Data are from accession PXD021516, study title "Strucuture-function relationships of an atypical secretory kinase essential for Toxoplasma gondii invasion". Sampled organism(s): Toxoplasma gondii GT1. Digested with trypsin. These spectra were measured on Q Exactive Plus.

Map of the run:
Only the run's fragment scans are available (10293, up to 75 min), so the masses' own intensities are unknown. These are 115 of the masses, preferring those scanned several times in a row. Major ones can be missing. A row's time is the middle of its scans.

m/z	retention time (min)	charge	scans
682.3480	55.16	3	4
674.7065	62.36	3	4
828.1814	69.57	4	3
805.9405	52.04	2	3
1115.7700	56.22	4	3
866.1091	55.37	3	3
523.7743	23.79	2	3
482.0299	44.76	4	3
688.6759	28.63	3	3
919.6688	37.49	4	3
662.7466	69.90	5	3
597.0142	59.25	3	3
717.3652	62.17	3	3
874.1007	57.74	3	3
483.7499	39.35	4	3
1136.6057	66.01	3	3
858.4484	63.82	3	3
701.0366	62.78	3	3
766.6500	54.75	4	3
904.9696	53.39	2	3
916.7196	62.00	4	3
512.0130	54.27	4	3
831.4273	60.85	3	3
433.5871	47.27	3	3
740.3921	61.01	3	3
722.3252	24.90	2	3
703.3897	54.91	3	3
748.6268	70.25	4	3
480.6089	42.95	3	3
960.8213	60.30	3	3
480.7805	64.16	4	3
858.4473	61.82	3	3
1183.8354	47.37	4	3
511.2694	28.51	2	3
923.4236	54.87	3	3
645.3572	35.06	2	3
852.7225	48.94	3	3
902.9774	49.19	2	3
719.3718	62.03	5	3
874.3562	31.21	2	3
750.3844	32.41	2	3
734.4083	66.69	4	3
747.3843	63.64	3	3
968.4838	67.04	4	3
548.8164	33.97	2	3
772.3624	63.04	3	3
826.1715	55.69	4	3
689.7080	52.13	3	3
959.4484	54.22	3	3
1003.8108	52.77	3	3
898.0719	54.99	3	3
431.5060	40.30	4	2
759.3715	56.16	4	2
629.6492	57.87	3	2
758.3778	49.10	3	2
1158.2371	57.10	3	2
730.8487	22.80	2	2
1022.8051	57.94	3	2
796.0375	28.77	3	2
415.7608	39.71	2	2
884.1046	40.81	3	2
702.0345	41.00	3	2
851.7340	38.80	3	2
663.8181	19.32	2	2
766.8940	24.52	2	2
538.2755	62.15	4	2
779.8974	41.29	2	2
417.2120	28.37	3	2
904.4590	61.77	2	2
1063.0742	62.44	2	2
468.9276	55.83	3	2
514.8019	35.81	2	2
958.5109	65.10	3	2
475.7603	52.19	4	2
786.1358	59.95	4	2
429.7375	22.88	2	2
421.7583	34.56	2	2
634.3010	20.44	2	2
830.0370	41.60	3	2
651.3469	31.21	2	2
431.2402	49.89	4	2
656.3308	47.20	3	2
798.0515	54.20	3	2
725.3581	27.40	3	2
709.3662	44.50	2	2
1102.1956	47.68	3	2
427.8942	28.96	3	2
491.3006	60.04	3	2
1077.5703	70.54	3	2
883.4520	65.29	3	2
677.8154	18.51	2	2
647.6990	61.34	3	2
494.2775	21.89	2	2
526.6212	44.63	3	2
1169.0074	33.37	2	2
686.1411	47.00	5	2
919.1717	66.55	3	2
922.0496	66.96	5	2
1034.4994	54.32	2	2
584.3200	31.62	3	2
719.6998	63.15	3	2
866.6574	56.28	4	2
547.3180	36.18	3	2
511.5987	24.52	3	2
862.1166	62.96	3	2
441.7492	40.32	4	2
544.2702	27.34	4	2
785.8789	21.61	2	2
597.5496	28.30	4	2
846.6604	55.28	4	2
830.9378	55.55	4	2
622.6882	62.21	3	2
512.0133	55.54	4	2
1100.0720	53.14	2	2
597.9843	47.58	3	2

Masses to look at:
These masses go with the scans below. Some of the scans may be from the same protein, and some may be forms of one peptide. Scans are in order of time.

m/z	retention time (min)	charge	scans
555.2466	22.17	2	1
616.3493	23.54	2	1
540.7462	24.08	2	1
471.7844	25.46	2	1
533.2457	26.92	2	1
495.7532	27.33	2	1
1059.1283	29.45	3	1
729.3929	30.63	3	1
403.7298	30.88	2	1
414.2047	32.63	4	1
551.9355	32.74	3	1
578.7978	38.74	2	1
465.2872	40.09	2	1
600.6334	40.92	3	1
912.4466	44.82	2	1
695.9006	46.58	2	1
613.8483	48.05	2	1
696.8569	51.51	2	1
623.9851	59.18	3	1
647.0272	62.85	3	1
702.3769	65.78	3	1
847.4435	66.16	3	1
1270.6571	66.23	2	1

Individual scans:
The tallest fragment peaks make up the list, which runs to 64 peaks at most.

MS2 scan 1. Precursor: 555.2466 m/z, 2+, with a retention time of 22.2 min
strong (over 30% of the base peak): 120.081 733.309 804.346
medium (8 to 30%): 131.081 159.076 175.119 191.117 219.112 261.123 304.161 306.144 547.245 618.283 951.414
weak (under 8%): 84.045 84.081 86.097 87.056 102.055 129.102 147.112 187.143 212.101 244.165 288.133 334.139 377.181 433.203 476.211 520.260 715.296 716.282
Matched peaks:
ion	m/z
y(1) +R	175.119
y(2) +E	304.161
y(3) +E	433.203
y(4) +N	547.245
y(5) +A	618.283
y(6) +D	733.309
y(7) +A	804.346
y(8) +F	951.414
y(8)^2+	476.211
b(2) +SA	159.076
b(3) +F	306.144
b(4) +A	377.181
y(6)-H2O	715.296
y(6)-NH3	716.282
b(3)-H2O	288.133
a(2)	131.081
int AF-CO	191.117
int AF	219.112
int FAD	334.139
immonium E-H2O	84.045
immonium N	87.056
immonium E	102.055
immonium F	120.081
Ranked matches: {"SAFADANEER": "confident"}

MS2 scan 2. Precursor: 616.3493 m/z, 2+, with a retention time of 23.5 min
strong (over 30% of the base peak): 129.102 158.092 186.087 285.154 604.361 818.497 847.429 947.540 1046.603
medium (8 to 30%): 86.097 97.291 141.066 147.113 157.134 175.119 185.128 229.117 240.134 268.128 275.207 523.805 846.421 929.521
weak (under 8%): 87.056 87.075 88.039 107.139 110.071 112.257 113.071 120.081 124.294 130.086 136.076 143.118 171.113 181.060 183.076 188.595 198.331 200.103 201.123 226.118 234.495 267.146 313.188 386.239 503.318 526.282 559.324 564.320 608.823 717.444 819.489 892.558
Matched peaks:
ion	m/z
y(1) +K	147.113
y(2) +K	275.207
y(4) +VE	503.318
y(5) +T	604.361
y(6) +I	717.444
y(7) +T	818.497
y(8) +E	947.540
y(9) +V	1046.603
y(9)^2+	523.805
y(10)^2+ +A	559.324
b(2) +NA	186.087
b(3) +V	285.154
y(1)-H2O	129.102
y(1)-NH3	130.086
y(3)-H2O	386.239
y(8)-H2O	929.521
b(3)-H2O	267.146
b(3)-NH3	268.128
a(1)	87.056
a(2)	158.092
int AV-CO	143.118
int AV	171.113
int TV	201.123
int VE	229.117
immonium L/I	86.097
Ranked matches: {"NAVETITVEKK": "confident"}

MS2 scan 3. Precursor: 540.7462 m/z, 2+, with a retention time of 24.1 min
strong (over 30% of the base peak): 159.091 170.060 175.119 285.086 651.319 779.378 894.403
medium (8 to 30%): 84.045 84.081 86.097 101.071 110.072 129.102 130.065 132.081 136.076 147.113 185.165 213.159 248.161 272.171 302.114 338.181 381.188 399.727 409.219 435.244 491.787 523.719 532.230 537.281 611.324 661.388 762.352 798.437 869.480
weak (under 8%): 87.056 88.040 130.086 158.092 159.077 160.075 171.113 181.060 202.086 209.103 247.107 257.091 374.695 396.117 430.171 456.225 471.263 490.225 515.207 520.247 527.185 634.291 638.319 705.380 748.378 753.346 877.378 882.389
Matched peaks:
ion	m/z
y(1) +R	175.119
y(2) +Y	338.181
y(3) +A	409.219
y(4) +Q	537.281
y(5) +N	651.319
y(6) +Q	779.378
y(7) +D	894.403
b(2) +WD	302.114
b(3) +Q	430.171
y(1)-NH3	158.092
y(4)-NH3	520.247
y(5)-NH3	634.291
y(6)-NH3	762.352
y(7)-NH3	877.378
b(4)-NH3	527.185
parent-NH3^2+	532.230
immonium Q-NH3	84.045
immonium N	87.056
immonium D	88.040
immonium Q	101.071
immonium Y	136.076
immonium W	159.091
Ranked matches: {"WDQNQAYR": "confident"}

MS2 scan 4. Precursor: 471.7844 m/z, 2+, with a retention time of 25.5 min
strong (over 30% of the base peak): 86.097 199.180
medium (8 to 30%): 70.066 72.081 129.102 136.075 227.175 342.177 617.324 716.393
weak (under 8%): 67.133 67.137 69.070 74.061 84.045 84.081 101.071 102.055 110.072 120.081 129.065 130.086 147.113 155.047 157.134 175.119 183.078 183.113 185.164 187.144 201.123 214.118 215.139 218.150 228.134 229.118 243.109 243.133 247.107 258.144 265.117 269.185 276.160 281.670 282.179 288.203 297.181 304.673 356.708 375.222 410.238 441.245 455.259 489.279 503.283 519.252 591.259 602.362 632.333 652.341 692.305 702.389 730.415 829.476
Matched peaks:
ion	m/z
y(1) +K	147.113
y(3) +VE	375.222
y(4) +Q	503.283
y(5) +N	617.324
y(6) +V	716.393
y(7) +L	829.476
b(2) +IL	227.175
y(1)-H2O	129.102
y(1)-NH3	130.086
y(2)-H2O	258.144
a(2)	199.180
int VE-CO	201.123
int VN	214.118
int QV	228.134
int VE	229.118
int NQ	243.109
int VNQ	342.177
int VNQV	441.245
int LVNQ	455.259
immonium V	72.081
immonium E-H2O	84.045
immonium K-NH3	84.081
immonium L/I	86.097
immonium Q	101.071
immonium E	102.055
Ranked matches: {"ILVNQVEK": "confident"}

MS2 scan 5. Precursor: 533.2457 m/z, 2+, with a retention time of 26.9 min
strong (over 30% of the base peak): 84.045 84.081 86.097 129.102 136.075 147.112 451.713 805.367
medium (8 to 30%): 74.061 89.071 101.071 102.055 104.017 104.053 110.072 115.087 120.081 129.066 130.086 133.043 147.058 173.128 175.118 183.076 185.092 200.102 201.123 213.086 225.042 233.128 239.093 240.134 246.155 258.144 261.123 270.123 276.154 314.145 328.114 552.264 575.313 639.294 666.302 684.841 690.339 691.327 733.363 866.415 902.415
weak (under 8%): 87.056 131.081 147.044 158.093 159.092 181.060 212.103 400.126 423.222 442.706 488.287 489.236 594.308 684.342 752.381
Matched peaks:
ion	m/z
y(1) +R	175.118
y(2) +A	246.155
y(4) +LE	488.287
y(5) +S	575.313
y(6) +D	690.339
y(7) +D	805.367
y(8) +P	902.415
y(8)^2+	451.713
b(2) +YP	261.123
y(1)-NH3	158.093
y(8)-H2O^2+	442.706
a(2)	233.128
int PDD	328.114
immonium E-H2O	84.045
immonium L/I	86.097
immonium E	102.055
immonium Y	136.075
Ranked matches: {"YPDDSLEAR": "confident"}

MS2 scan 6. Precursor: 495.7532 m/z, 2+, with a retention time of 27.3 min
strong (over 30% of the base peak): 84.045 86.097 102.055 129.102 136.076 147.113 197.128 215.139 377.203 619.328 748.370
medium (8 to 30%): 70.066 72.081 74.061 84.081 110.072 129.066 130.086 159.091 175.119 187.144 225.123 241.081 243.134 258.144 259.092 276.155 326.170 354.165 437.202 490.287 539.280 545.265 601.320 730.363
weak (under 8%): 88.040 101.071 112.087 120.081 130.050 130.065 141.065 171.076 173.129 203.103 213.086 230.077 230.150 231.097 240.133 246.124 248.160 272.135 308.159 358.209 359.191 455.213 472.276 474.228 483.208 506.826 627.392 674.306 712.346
Matched peaks:
ion	m/z
y(1) +K	147.113
y(2) +E	276.155
y(3) +T	377.203
y(4) +L	490.287
y(5) +E	619.328
y(6) +E	748.370
b(2) +EL	243.134
y(1)-H2O	129.102
y(1)-NH3	130.086
y(2)-H2O	258.144
y(3)-H2O	359.191
y(4)-H2O	472.276
y(5)-H2O	601.320
y(6)-H2O	730.363
b(2)-H2O	225.123
b(3)-H2O	354.165
b(4)-H2O	483.208
a(1)	102.055
a(2)	215.139
int TE-CO	203.103
int TE-H2O	213.086
int TE	231.097
int EE-H2O	241.081
int EE	259.092
immonium T	74.061
immonium E-H2O	84.045
immonium K-NH3	84.081
immonium L/I	86.097
Ranked matches: {"ELEELTEK": "confident"}

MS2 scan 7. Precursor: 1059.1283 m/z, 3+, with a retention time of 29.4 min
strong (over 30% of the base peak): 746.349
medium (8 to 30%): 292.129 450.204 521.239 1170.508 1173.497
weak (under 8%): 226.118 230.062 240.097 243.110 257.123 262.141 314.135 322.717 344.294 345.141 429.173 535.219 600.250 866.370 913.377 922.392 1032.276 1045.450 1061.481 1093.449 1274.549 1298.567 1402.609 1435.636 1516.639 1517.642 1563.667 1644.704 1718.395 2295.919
Matched peaks:
ion	m/z
y(2) +DK	262.141
y(4) +GM	450.204
y(5) +A	521.239
y(7) +PQ	746.349
b(2) +YQ	292.129
b(4) +DQ	535.219
b(8)	1045.450
b(9) +Q	1173.497
b(10) +T	1274.549
b(11) +Q	1402.609
b(12) +N	1516.639
b(13) +Q	1644.704
b(14)^2+ +S	866.370
y(11)-NH3	1170.508
y(12)-NH3	1298.567
b(15)-NH3^2+	922.392
int QP	226.118
int QN	243.110
int QQ	257.123
int PTD	314.135
int QSE	345.141
b(12) isotope	1517.642
Ranked matches: {"YQDQMIHEQTQNQSEQQPTDPQAGMDK": "confident"}

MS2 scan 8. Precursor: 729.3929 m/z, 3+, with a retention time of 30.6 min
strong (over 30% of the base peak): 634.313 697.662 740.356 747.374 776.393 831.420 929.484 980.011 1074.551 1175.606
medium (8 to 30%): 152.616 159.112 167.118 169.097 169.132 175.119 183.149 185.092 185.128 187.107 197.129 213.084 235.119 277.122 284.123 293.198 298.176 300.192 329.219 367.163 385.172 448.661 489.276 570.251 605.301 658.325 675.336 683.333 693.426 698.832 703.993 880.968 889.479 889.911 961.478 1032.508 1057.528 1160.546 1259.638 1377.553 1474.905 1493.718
Matched peaks:
ion	m/z
y(1) +R	175.119
y(6)	605.301
y(9) +NLE	961.478
y(10) +A	1032.508
y(11) +Q	1160.546
y(12) +V	1259.638
y(14) +PH	1493.718
y(14)^2+	747.374
y(16)^2+ +PA	831.420
y(17)^2+ +V	880.968
y(18)^2+ +P	929.484
y(19)^2+ +T	980.011
b(3) +KVT	329.219
b(7)	693.426
int VTP	298.176
Ranked matches: {"KVTPVPAPHVQANLETQGGSR": "confident"}

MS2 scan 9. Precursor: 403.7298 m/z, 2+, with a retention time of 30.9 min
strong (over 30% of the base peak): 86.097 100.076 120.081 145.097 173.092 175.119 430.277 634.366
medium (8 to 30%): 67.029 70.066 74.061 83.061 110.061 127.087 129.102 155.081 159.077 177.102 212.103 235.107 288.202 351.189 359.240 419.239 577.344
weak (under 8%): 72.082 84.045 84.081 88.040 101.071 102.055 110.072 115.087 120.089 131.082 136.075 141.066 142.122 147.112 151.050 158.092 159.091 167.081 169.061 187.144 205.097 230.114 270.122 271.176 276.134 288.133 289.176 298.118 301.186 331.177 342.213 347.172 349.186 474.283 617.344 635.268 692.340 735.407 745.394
Matched peaks:
ion	m/z
y(1) +R	175.119
y(2) +L	288.202
y(3) +A	359.240
y(4) +A	430.277
y(5) +F	577.344
y(5)^2+	289.176
y(6) +G	634.366
y(7) +T	735.407
b(2) +AT	173.092
b(3) +G	230.114
y(1)-NH3	158.092
y(2)-NH3	271.176
y(3)-NH3	342.213
y(6)-NH3	617.344
b(2)-H2O	155.081
b(3)-H2O	212.103
a(2)	145.097
int TG-CO	131.082
int TG-H2O	141.066
int TG	159.077
int GF-CO	177.102
int GF	205.097
int GFA	276.134
int GFAA	347.172
immonium T	74.061
immonium L/I	86.097
immonium F	120.081
Ranked matches: {"ATGFAALR": "confident"}

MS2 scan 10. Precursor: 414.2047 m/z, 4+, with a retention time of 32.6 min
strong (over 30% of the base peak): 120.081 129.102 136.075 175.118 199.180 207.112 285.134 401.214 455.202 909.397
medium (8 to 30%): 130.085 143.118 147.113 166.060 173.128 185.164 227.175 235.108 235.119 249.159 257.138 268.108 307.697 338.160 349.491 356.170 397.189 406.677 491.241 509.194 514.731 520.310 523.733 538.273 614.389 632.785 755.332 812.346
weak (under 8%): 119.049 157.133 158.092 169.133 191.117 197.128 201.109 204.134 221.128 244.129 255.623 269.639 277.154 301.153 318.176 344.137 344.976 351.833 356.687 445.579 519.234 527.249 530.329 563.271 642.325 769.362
Matched peaks:
ion	m/z
y(1) +R	175.118
y(3) +PE	401.214
y(3)^2+	201.109
y(4) +H	538.273
y(4)^2+	269.639
y(6) +GC(cam)	755.332
y(7) +G	812.346
y(7)^2+	406.677
y(8) +P	909.397
y(8)^2+	455.202
y(9)^2+ +H	523.733
y(9)^3+	349.491
y(11)^2+ +AF	632.785
b(2) +IL	227.175
y(1)-NH3	158.092
y(9)-H2O^2+	514.731
a(2)	199.180
int YA-CO	207.112
int YA	235.108
int HP	235.119
int LY-CO	249.159
int FH-CO	257.138
int LY	277.154
int FH	285.134
int AFH	356.170
int PGGC(cam)H	509.194
int YAFH	519.234
immonium F	120.081
immonium Y	136.075
Ranked matches: {"ILYAFHPGGC(cam)HPER": "confident"}

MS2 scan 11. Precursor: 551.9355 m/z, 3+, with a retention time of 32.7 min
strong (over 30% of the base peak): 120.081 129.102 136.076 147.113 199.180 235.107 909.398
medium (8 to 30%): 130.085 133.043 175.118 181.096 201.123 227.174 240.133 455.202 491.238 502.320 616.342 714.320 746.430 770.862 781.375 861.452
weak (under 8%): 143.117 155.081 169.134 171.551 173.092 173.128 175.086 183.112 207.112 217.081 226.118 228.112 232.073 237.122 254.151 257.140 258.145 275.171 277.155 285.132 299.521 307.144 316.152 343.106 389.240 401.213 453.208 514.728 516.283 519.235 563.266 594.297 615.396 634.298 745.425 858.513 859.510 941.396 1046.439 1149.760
The same neutral mass as scan 10, at another charge and at about the same time. Recurring here: that scan's b(2), y(1), y(3), y(8) and y(8)^2+.
Matched peaks:
ion	m/z
y(1) +R	175.118
y(3) +PE	401.213
y(8)	909.398
y(8)^2+	455.202
y(12)^2+	714.320
y(13)^2+ +L	770.862
b(2) +IL	227.174
y(9)-H2O^2+	514.728
a(2)	199.180
int PG	155.081
int YA-CO	207.112
int YA	235.107
int FH-CO	257.140
int LY	277.155
int FH	285.132
int YAFH	519.235
immonium F	120.081
immonium C(cam)	133.043
immonium Y	136.076
Ranked matches: {"ILYAFHPGGC(cam)HPER": "fairly confident"}

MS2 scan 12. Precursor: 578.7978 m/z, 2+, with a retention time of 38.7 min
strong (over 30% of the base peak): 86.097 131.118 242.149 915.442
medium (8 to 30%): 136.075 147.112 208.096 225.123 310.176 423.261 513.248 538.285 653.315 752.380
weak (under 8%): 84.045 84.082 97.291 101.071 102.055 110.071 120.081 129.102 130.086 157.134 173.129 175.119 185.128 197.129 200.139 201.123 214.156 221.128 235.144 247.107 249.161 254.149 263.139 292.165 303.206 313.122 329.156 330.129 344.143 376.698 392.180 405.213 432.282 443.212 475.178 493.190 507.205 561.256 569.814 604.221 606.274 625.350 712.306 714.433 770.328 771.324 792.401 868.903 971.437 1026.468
Matched peaks:
ion	m/z
y(1) +K	147.112
y(2) +Y	310.176
y(3) +L	423.261
y(4) +D	538.285
y(5) +D	653.315
y(6) +V	752.380
y(6)^2+	376.698
y(7) +Y	915.442
b(2) +LQ	242.149
b(3) +Y	405.213
y(1)-H2O	129.102
y(1)-NH3	130.086
y(2)-H2O	292.165
y(8)-NH3	1026.468
y(8)-H2O^2+	513.248
b(2)-NH3	225.123
a(2)	214.156
int YV-CO	235.144
int YV	263.139
int VDD	330.129
int DDL	344.143
int DLY	392.180
int VDDL	443.212
int YVDD	493.190
int DDLY	507.205
immonium Q-NH3	84.045
immonium K-NH3	84.082
immonium L/I	86.097
immonium Q	101.071
immonium Y	136.075
Ranked matches: {"LQYVDDLYK": "confident"}

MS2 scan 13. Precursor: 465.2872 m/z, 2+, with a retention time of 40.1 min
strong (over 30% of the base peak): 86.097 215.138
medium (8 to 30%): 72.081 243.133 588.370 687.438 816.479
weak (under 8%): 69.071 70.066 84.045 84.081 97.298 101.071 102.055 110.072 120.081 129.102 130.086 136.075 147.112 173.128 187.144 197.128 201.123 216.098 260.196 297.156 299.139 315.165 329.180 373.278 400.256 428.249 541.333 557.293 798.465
Matched peaks:
ion	m/z
y(1) +K	147.112
y(2) +L	260.196
y(3) +L	373.278
b(2) +TL	215.138
b(3) +N	329.180
b(5) +DL	557.293
y(1)-H2O	129.102
y(1)-NH3	130.086
b(2)-H2O	197.128
a(2)	187.144
immonium K-NH3	84.081
immonium L/I	86.097
Ranked matches: {"TLNDLLLK": "confident"}

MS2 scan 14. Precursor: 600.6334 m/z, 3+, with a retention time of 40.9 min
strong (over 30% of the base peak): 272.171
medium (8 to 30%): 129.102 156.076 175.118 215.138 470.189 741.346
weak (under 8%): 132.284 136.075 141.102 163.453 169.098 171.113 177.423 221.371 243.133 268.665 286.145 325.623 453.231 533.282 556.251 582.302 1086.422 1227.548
Matched peaks:
ion	m/z
y(1) +R	175.118
y(2) +P	272.171
y(7)	741.346
b(2) +EL	243.133
b(4)-H2O	453.231
a(2)	215.138
int PA-CO	141.102
int PA	169.098
int PAADD	470.189
Ranked matches: {"ELIDLKDTMPAADDPR": "fairly confident"}

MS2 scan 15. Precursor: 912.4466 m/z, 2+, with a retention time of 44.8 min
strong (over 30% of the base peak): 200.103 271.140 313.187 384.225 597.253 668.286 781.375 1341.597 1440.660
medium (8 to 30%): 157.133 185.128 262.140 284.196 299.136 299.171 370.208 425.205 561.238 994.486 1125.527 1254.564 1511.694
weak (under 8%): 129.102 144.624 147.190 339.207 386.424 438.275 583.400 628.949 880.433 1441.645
Matched peaks:
ion	m/z
y(2) +DK	262.140
y(3) +Y	425.205
y(5) +GD	597.253
y(6) +A	668.286
y(7) +L	781.375
y(8) +V	880.433
y(9) +N	994.486
y(10) +M	1125.527
y(11) +E	1254.564
y(12) +S	1341.597
y(13) +V	1440.660
y(14) +A	1511.694
b(2) +IA	185.128
b(3) +Q	313.187
b(4) +A	384.225
y(1)-H2O	129.102
a(2)	157.133
int AQ	200.103
int AQA	271.140
int VLA	284.196
int QAV	299.171
int AQAV	370.208
Ranked matches: {"IAQAVSEMNVLAGDYDK": "confident"}

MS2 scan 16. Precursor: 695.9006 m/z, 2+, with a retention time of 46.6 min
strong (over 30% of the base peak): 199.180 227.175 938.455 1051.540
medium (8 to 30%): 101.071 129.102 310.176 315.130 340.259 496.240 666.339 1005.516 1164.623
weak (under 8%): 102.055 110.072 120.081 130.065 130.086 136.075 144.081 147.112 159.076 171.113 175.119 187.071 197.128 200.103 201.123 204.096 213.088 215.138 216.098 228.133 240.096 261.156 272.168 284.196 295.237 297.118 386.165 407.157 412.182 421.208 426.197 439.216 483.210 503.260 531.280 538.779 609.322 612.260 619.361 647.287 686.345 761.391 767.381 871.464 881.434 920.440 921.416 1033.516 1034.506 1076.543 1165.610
Matched peaks:
ion	m/z
y(1) +K	147.112
y(2) +Y	310.176
y(3) +E	439.216
y(4) +G	496.240
y(5) +I	609.322
y(6) +G	666.339
y(8) +NT	881.434
y(9) +G	938.455
y(10) +I	1051.540
y(11) +L	1164.623
b(2) +LL	227.175
b(3) +L	340.259
y(1)-H2O	129.102
y(1)-NH3	130.086
y(3)-H2O	421.208
y(9)-H2O	920.440
y(10)-NH3	1034.506
a(2)	199.180
int TG	159.076
int IG	171.113
int GE	187.071
int NT	216.098
int GIG	228.133
int LIG	284.196
immonium E	102.055
immonium Y	136.075
Ranked matches: {"LLLIGNTGIGEYK": "confident"}

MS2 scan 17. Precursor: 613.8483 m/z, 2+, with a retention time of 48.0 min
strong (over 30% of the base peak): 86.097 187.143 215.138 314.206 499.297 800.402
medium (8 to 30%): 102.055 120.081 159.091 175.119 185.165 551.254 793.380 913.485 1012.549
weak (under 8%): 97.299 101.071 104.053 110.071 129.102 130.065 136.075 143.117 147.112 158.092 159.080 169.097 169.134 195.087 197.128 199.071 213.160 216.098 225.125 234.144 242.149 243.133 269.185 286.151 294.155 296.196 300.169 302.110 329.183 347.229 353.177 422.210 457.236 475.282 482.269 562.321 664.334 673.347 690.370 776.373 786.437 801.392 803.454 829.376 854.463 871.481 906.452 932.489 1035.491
Matched peaks:
ion	m/z
y(1) +R	175.119
y(4) +PVQ	499.297
y(6) +WD	800.402
y(7) +L	913.485
y(8) +V	1012.549
b(2) +TL	215.138
b(3) +V	314.206
y(1)-NH3	158.092
y(2)-NH3	286.151
y(4)-NH3	482.269
b(2)-H2O	197.128
b(3)-H2O	296.196
a(2)	187.143
int LV-CO	185.165
int LV	213.160
int LW	300.169
int WD	302.110
immonium L/I	86.097
immonium Q	101.071
immonium W	159.091
Ranked matches: {"TLVLWDPVQR": "confident"}

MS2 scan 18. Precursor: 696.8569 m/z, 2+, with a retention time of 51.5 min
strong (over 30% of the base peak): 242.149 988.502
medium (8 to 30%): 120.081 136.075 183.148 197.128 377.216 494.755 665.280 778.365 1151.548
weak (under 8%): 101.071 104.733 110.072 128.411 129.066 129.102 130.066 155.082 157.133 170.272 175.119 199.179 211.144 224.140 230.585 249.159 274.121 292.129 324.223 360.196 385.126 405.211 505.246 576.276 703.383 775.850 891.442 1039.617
Matched peaks:
ion	m/z
y(1) +R	175.119
y(4) +WSG	505.246
y(5) +C(cam)	665.280
y(6) +L	778.365
y(7) +I	891.442
y(8) +P	988.502
y(8)^2+	494.755
y(9) +Y	1151.548
y(9)^2+	576.276
b(2) +GA	129.066
b(3) +L	242.149
b(4) +Y	405.211
b(3)-H2O	224.140
a(2)	101.071
a(4)	377.216
int PI-CO	183.148
int PI	211.144
int LC(cam)	274.121
immonium Y	136.075
Ranked matches: {"GALYPILC(cam)WSGR": "confident"}

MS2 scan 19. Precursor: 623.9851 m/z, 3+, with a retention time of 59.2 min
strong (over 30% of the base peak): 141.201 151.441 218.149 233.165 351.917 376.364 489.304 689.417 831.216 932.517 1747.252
Matched peaks:
ion	m/z
y(2) +AK	218.149
y(5) +SAL	489.304
y(7) +TV	689.417
y(9) +DQ	932.517
a(2)	233.165
Ranked matches: {"FLWTNEFDQTVSALAK": "fairly confident"}

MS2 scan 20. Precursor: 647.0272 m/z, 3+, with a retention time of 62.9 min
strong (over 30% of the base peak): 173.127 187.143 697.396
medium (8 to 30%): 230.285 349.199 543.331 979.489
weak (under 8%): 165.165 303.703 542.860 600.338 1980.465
Matched peaks:
ion	m/z
y(5)	543.331
y(6) +G	600.338
y(7)^2+ +P	349.199
b(8)	697.396
Ranked matches: {"ADAVLGLGDFLGIPGPLSAR": "tentative"}

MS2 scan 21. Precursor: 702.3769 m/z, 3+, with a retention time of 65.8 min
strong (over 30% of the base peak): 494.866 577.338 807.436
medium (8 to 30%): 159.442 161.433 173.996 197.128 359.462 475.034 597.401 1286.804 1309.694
Matched peaks:
ion	m/z
y(5)	577.338
y(7) +TE	807.436
Ranked matches: {"DKPNWLLQGFVTEAALFR": "tentative"}

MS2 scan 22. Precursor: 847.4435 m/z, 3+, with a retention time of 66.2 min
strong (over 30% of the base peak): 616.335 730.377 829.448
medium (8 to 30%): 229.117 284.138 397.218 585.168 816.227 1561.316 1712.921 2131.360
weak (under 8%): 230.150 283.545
Matched peaks:
ion	m/z
y(6)	616.335
y(7) +N	730.377
y(8) +V	829.448
b(2) +LD	229.117
int PW	284.138
Ranked matches: {"LDIPWLMTLGEEEALVNPSASVR": "tentative"}

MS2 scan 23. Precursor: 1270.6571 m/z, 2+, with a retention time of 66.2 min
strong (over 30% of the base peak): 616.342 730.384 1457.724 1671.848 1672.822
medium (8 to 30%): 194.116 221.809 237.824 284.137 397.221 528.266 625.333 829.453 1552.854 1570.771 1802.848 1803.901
Matched peaks:
ion	m/z
y(6)	616.342
y(7) +N	730.384
y(8) +V	829.453
y(14)	1457.724
y(16) +TL	1671.848
b(5)	625.333
int PW	284.137
int IPW	397.221
int PWLM	528.266
Ranked matches: {"LDIPWLMTLGEEEALVNPSASVR": "fairly confident"}

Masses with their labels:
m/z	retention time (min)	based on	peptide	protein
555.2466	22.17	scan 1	SAFADANEER	Inner membrane complex protein IMC2A (S7UX86)
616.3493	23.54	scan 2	NAVETITVEKK	Inner membrane complex protein IMC2A (S7UX86)
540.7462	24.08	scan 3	WDQNQAYR	Inner membrane complex protein IMC2A (S7UX86)
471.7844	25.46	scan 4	ILVNQVEK	Inner membrane complex protein IMC2A (S7UX86)
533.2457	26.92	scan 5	YPDDSLEAR	Inner membrane complex protein IMC2A (S7UX86)
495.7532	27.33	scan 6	ELEELTEK	Inner membrane complex protein IMC2A (S7UX86)
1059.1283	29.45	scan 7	YQDQMIHEQTQNQSEQQPTDPQAGMDK	Inner membrane complex protein IMC2A (S7UX86)
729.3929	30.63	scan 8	KVTPVPAPHVQANLETQGGSR	Inner membrane complex protein IMC2A (S7UX86)
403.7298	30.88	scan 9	ATGFAALR	Inner membrane complex protein IMC2A (S7UX86)
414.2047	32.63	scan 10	ILYAFHPGGC(cam)HPER	Inner membrane complex protein IMC2A (S7UX86)
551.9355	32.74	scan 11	ILYAFHPGGC(cam)HPER	Inner membrane complex protein IMC2A (S7UX86)
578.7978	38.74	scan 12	LQYVDDLYK	Inner membrane complex protein IMC2A (S7UX86)
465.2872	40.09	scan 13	TLNDLLLK	Inner membrane complex protein IMC2A (S7UX86)
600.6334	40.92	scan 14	ELIDLKDTMPAADDPR	Inner membrane complex protein IMC2A (S7UX86)
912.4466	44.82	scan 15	IAQAVSEMNVLAGDYDK	Inner membrane complex protein IMC2A (S7UX86)
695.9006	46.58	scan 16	LLLIGNTGIGEYK	Inner membrane complex protein IMC2A (S7UX86)
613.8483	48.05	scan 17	TLVLWDPVQR	Inner membrane complex protein IMC2A (S7UX86)
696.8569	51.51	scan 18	GALYPILC(cam)WSGR	Inner membrane complex protein IMC2A (S7UX86)
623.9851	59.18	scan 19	FLWTNEFDQTVSALAK	Inner membrane complex protein IMC2A (S7UX86)
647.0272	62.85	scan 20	ADAVLGLGDFLGIPGPLSAR (uncertain)	Inner membrane complex protein IMC2A (S7UX86), if the peptide is right
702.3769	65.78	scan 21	DKPNWLLQGFVTEAALFR (uncertain)	Inner membrane complex protein IMC2A (S7UX86), if the peptide is right
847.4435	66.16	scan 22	LDIPWLMTLGEEEALVNPSASVR (uncertain)	Inner membrane complex protein IMC2A (S7UX86), if the peptide is right
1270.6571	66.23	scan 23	LDIPWLMTLGEEEALVNPSASVR	Inner membrane complex protein IMC2A (S7UX86)

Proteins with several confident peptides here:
- Scans 1, 2, 3, 4, 5, 6, 7, 8, 9, 10, 11, 12, 13, 14, 15, 16, 17, 18, 19 and 23: 19 peptides of Inner membrane complex protein IMC2A (TGGT1_228170, S7UX86). These scans cover residues 91-100, 166-192, 280-287, 372-382, 389-401, 416-431, 475-497, 603-611, 683-694, 696-717, 737-744, 799-808, 872-888, 895-910, 1011-1019, 1104-1111, 1206-1213 and 1243-1263 of its 1596 residues. Scans 20, 21 and 22 may belong here too.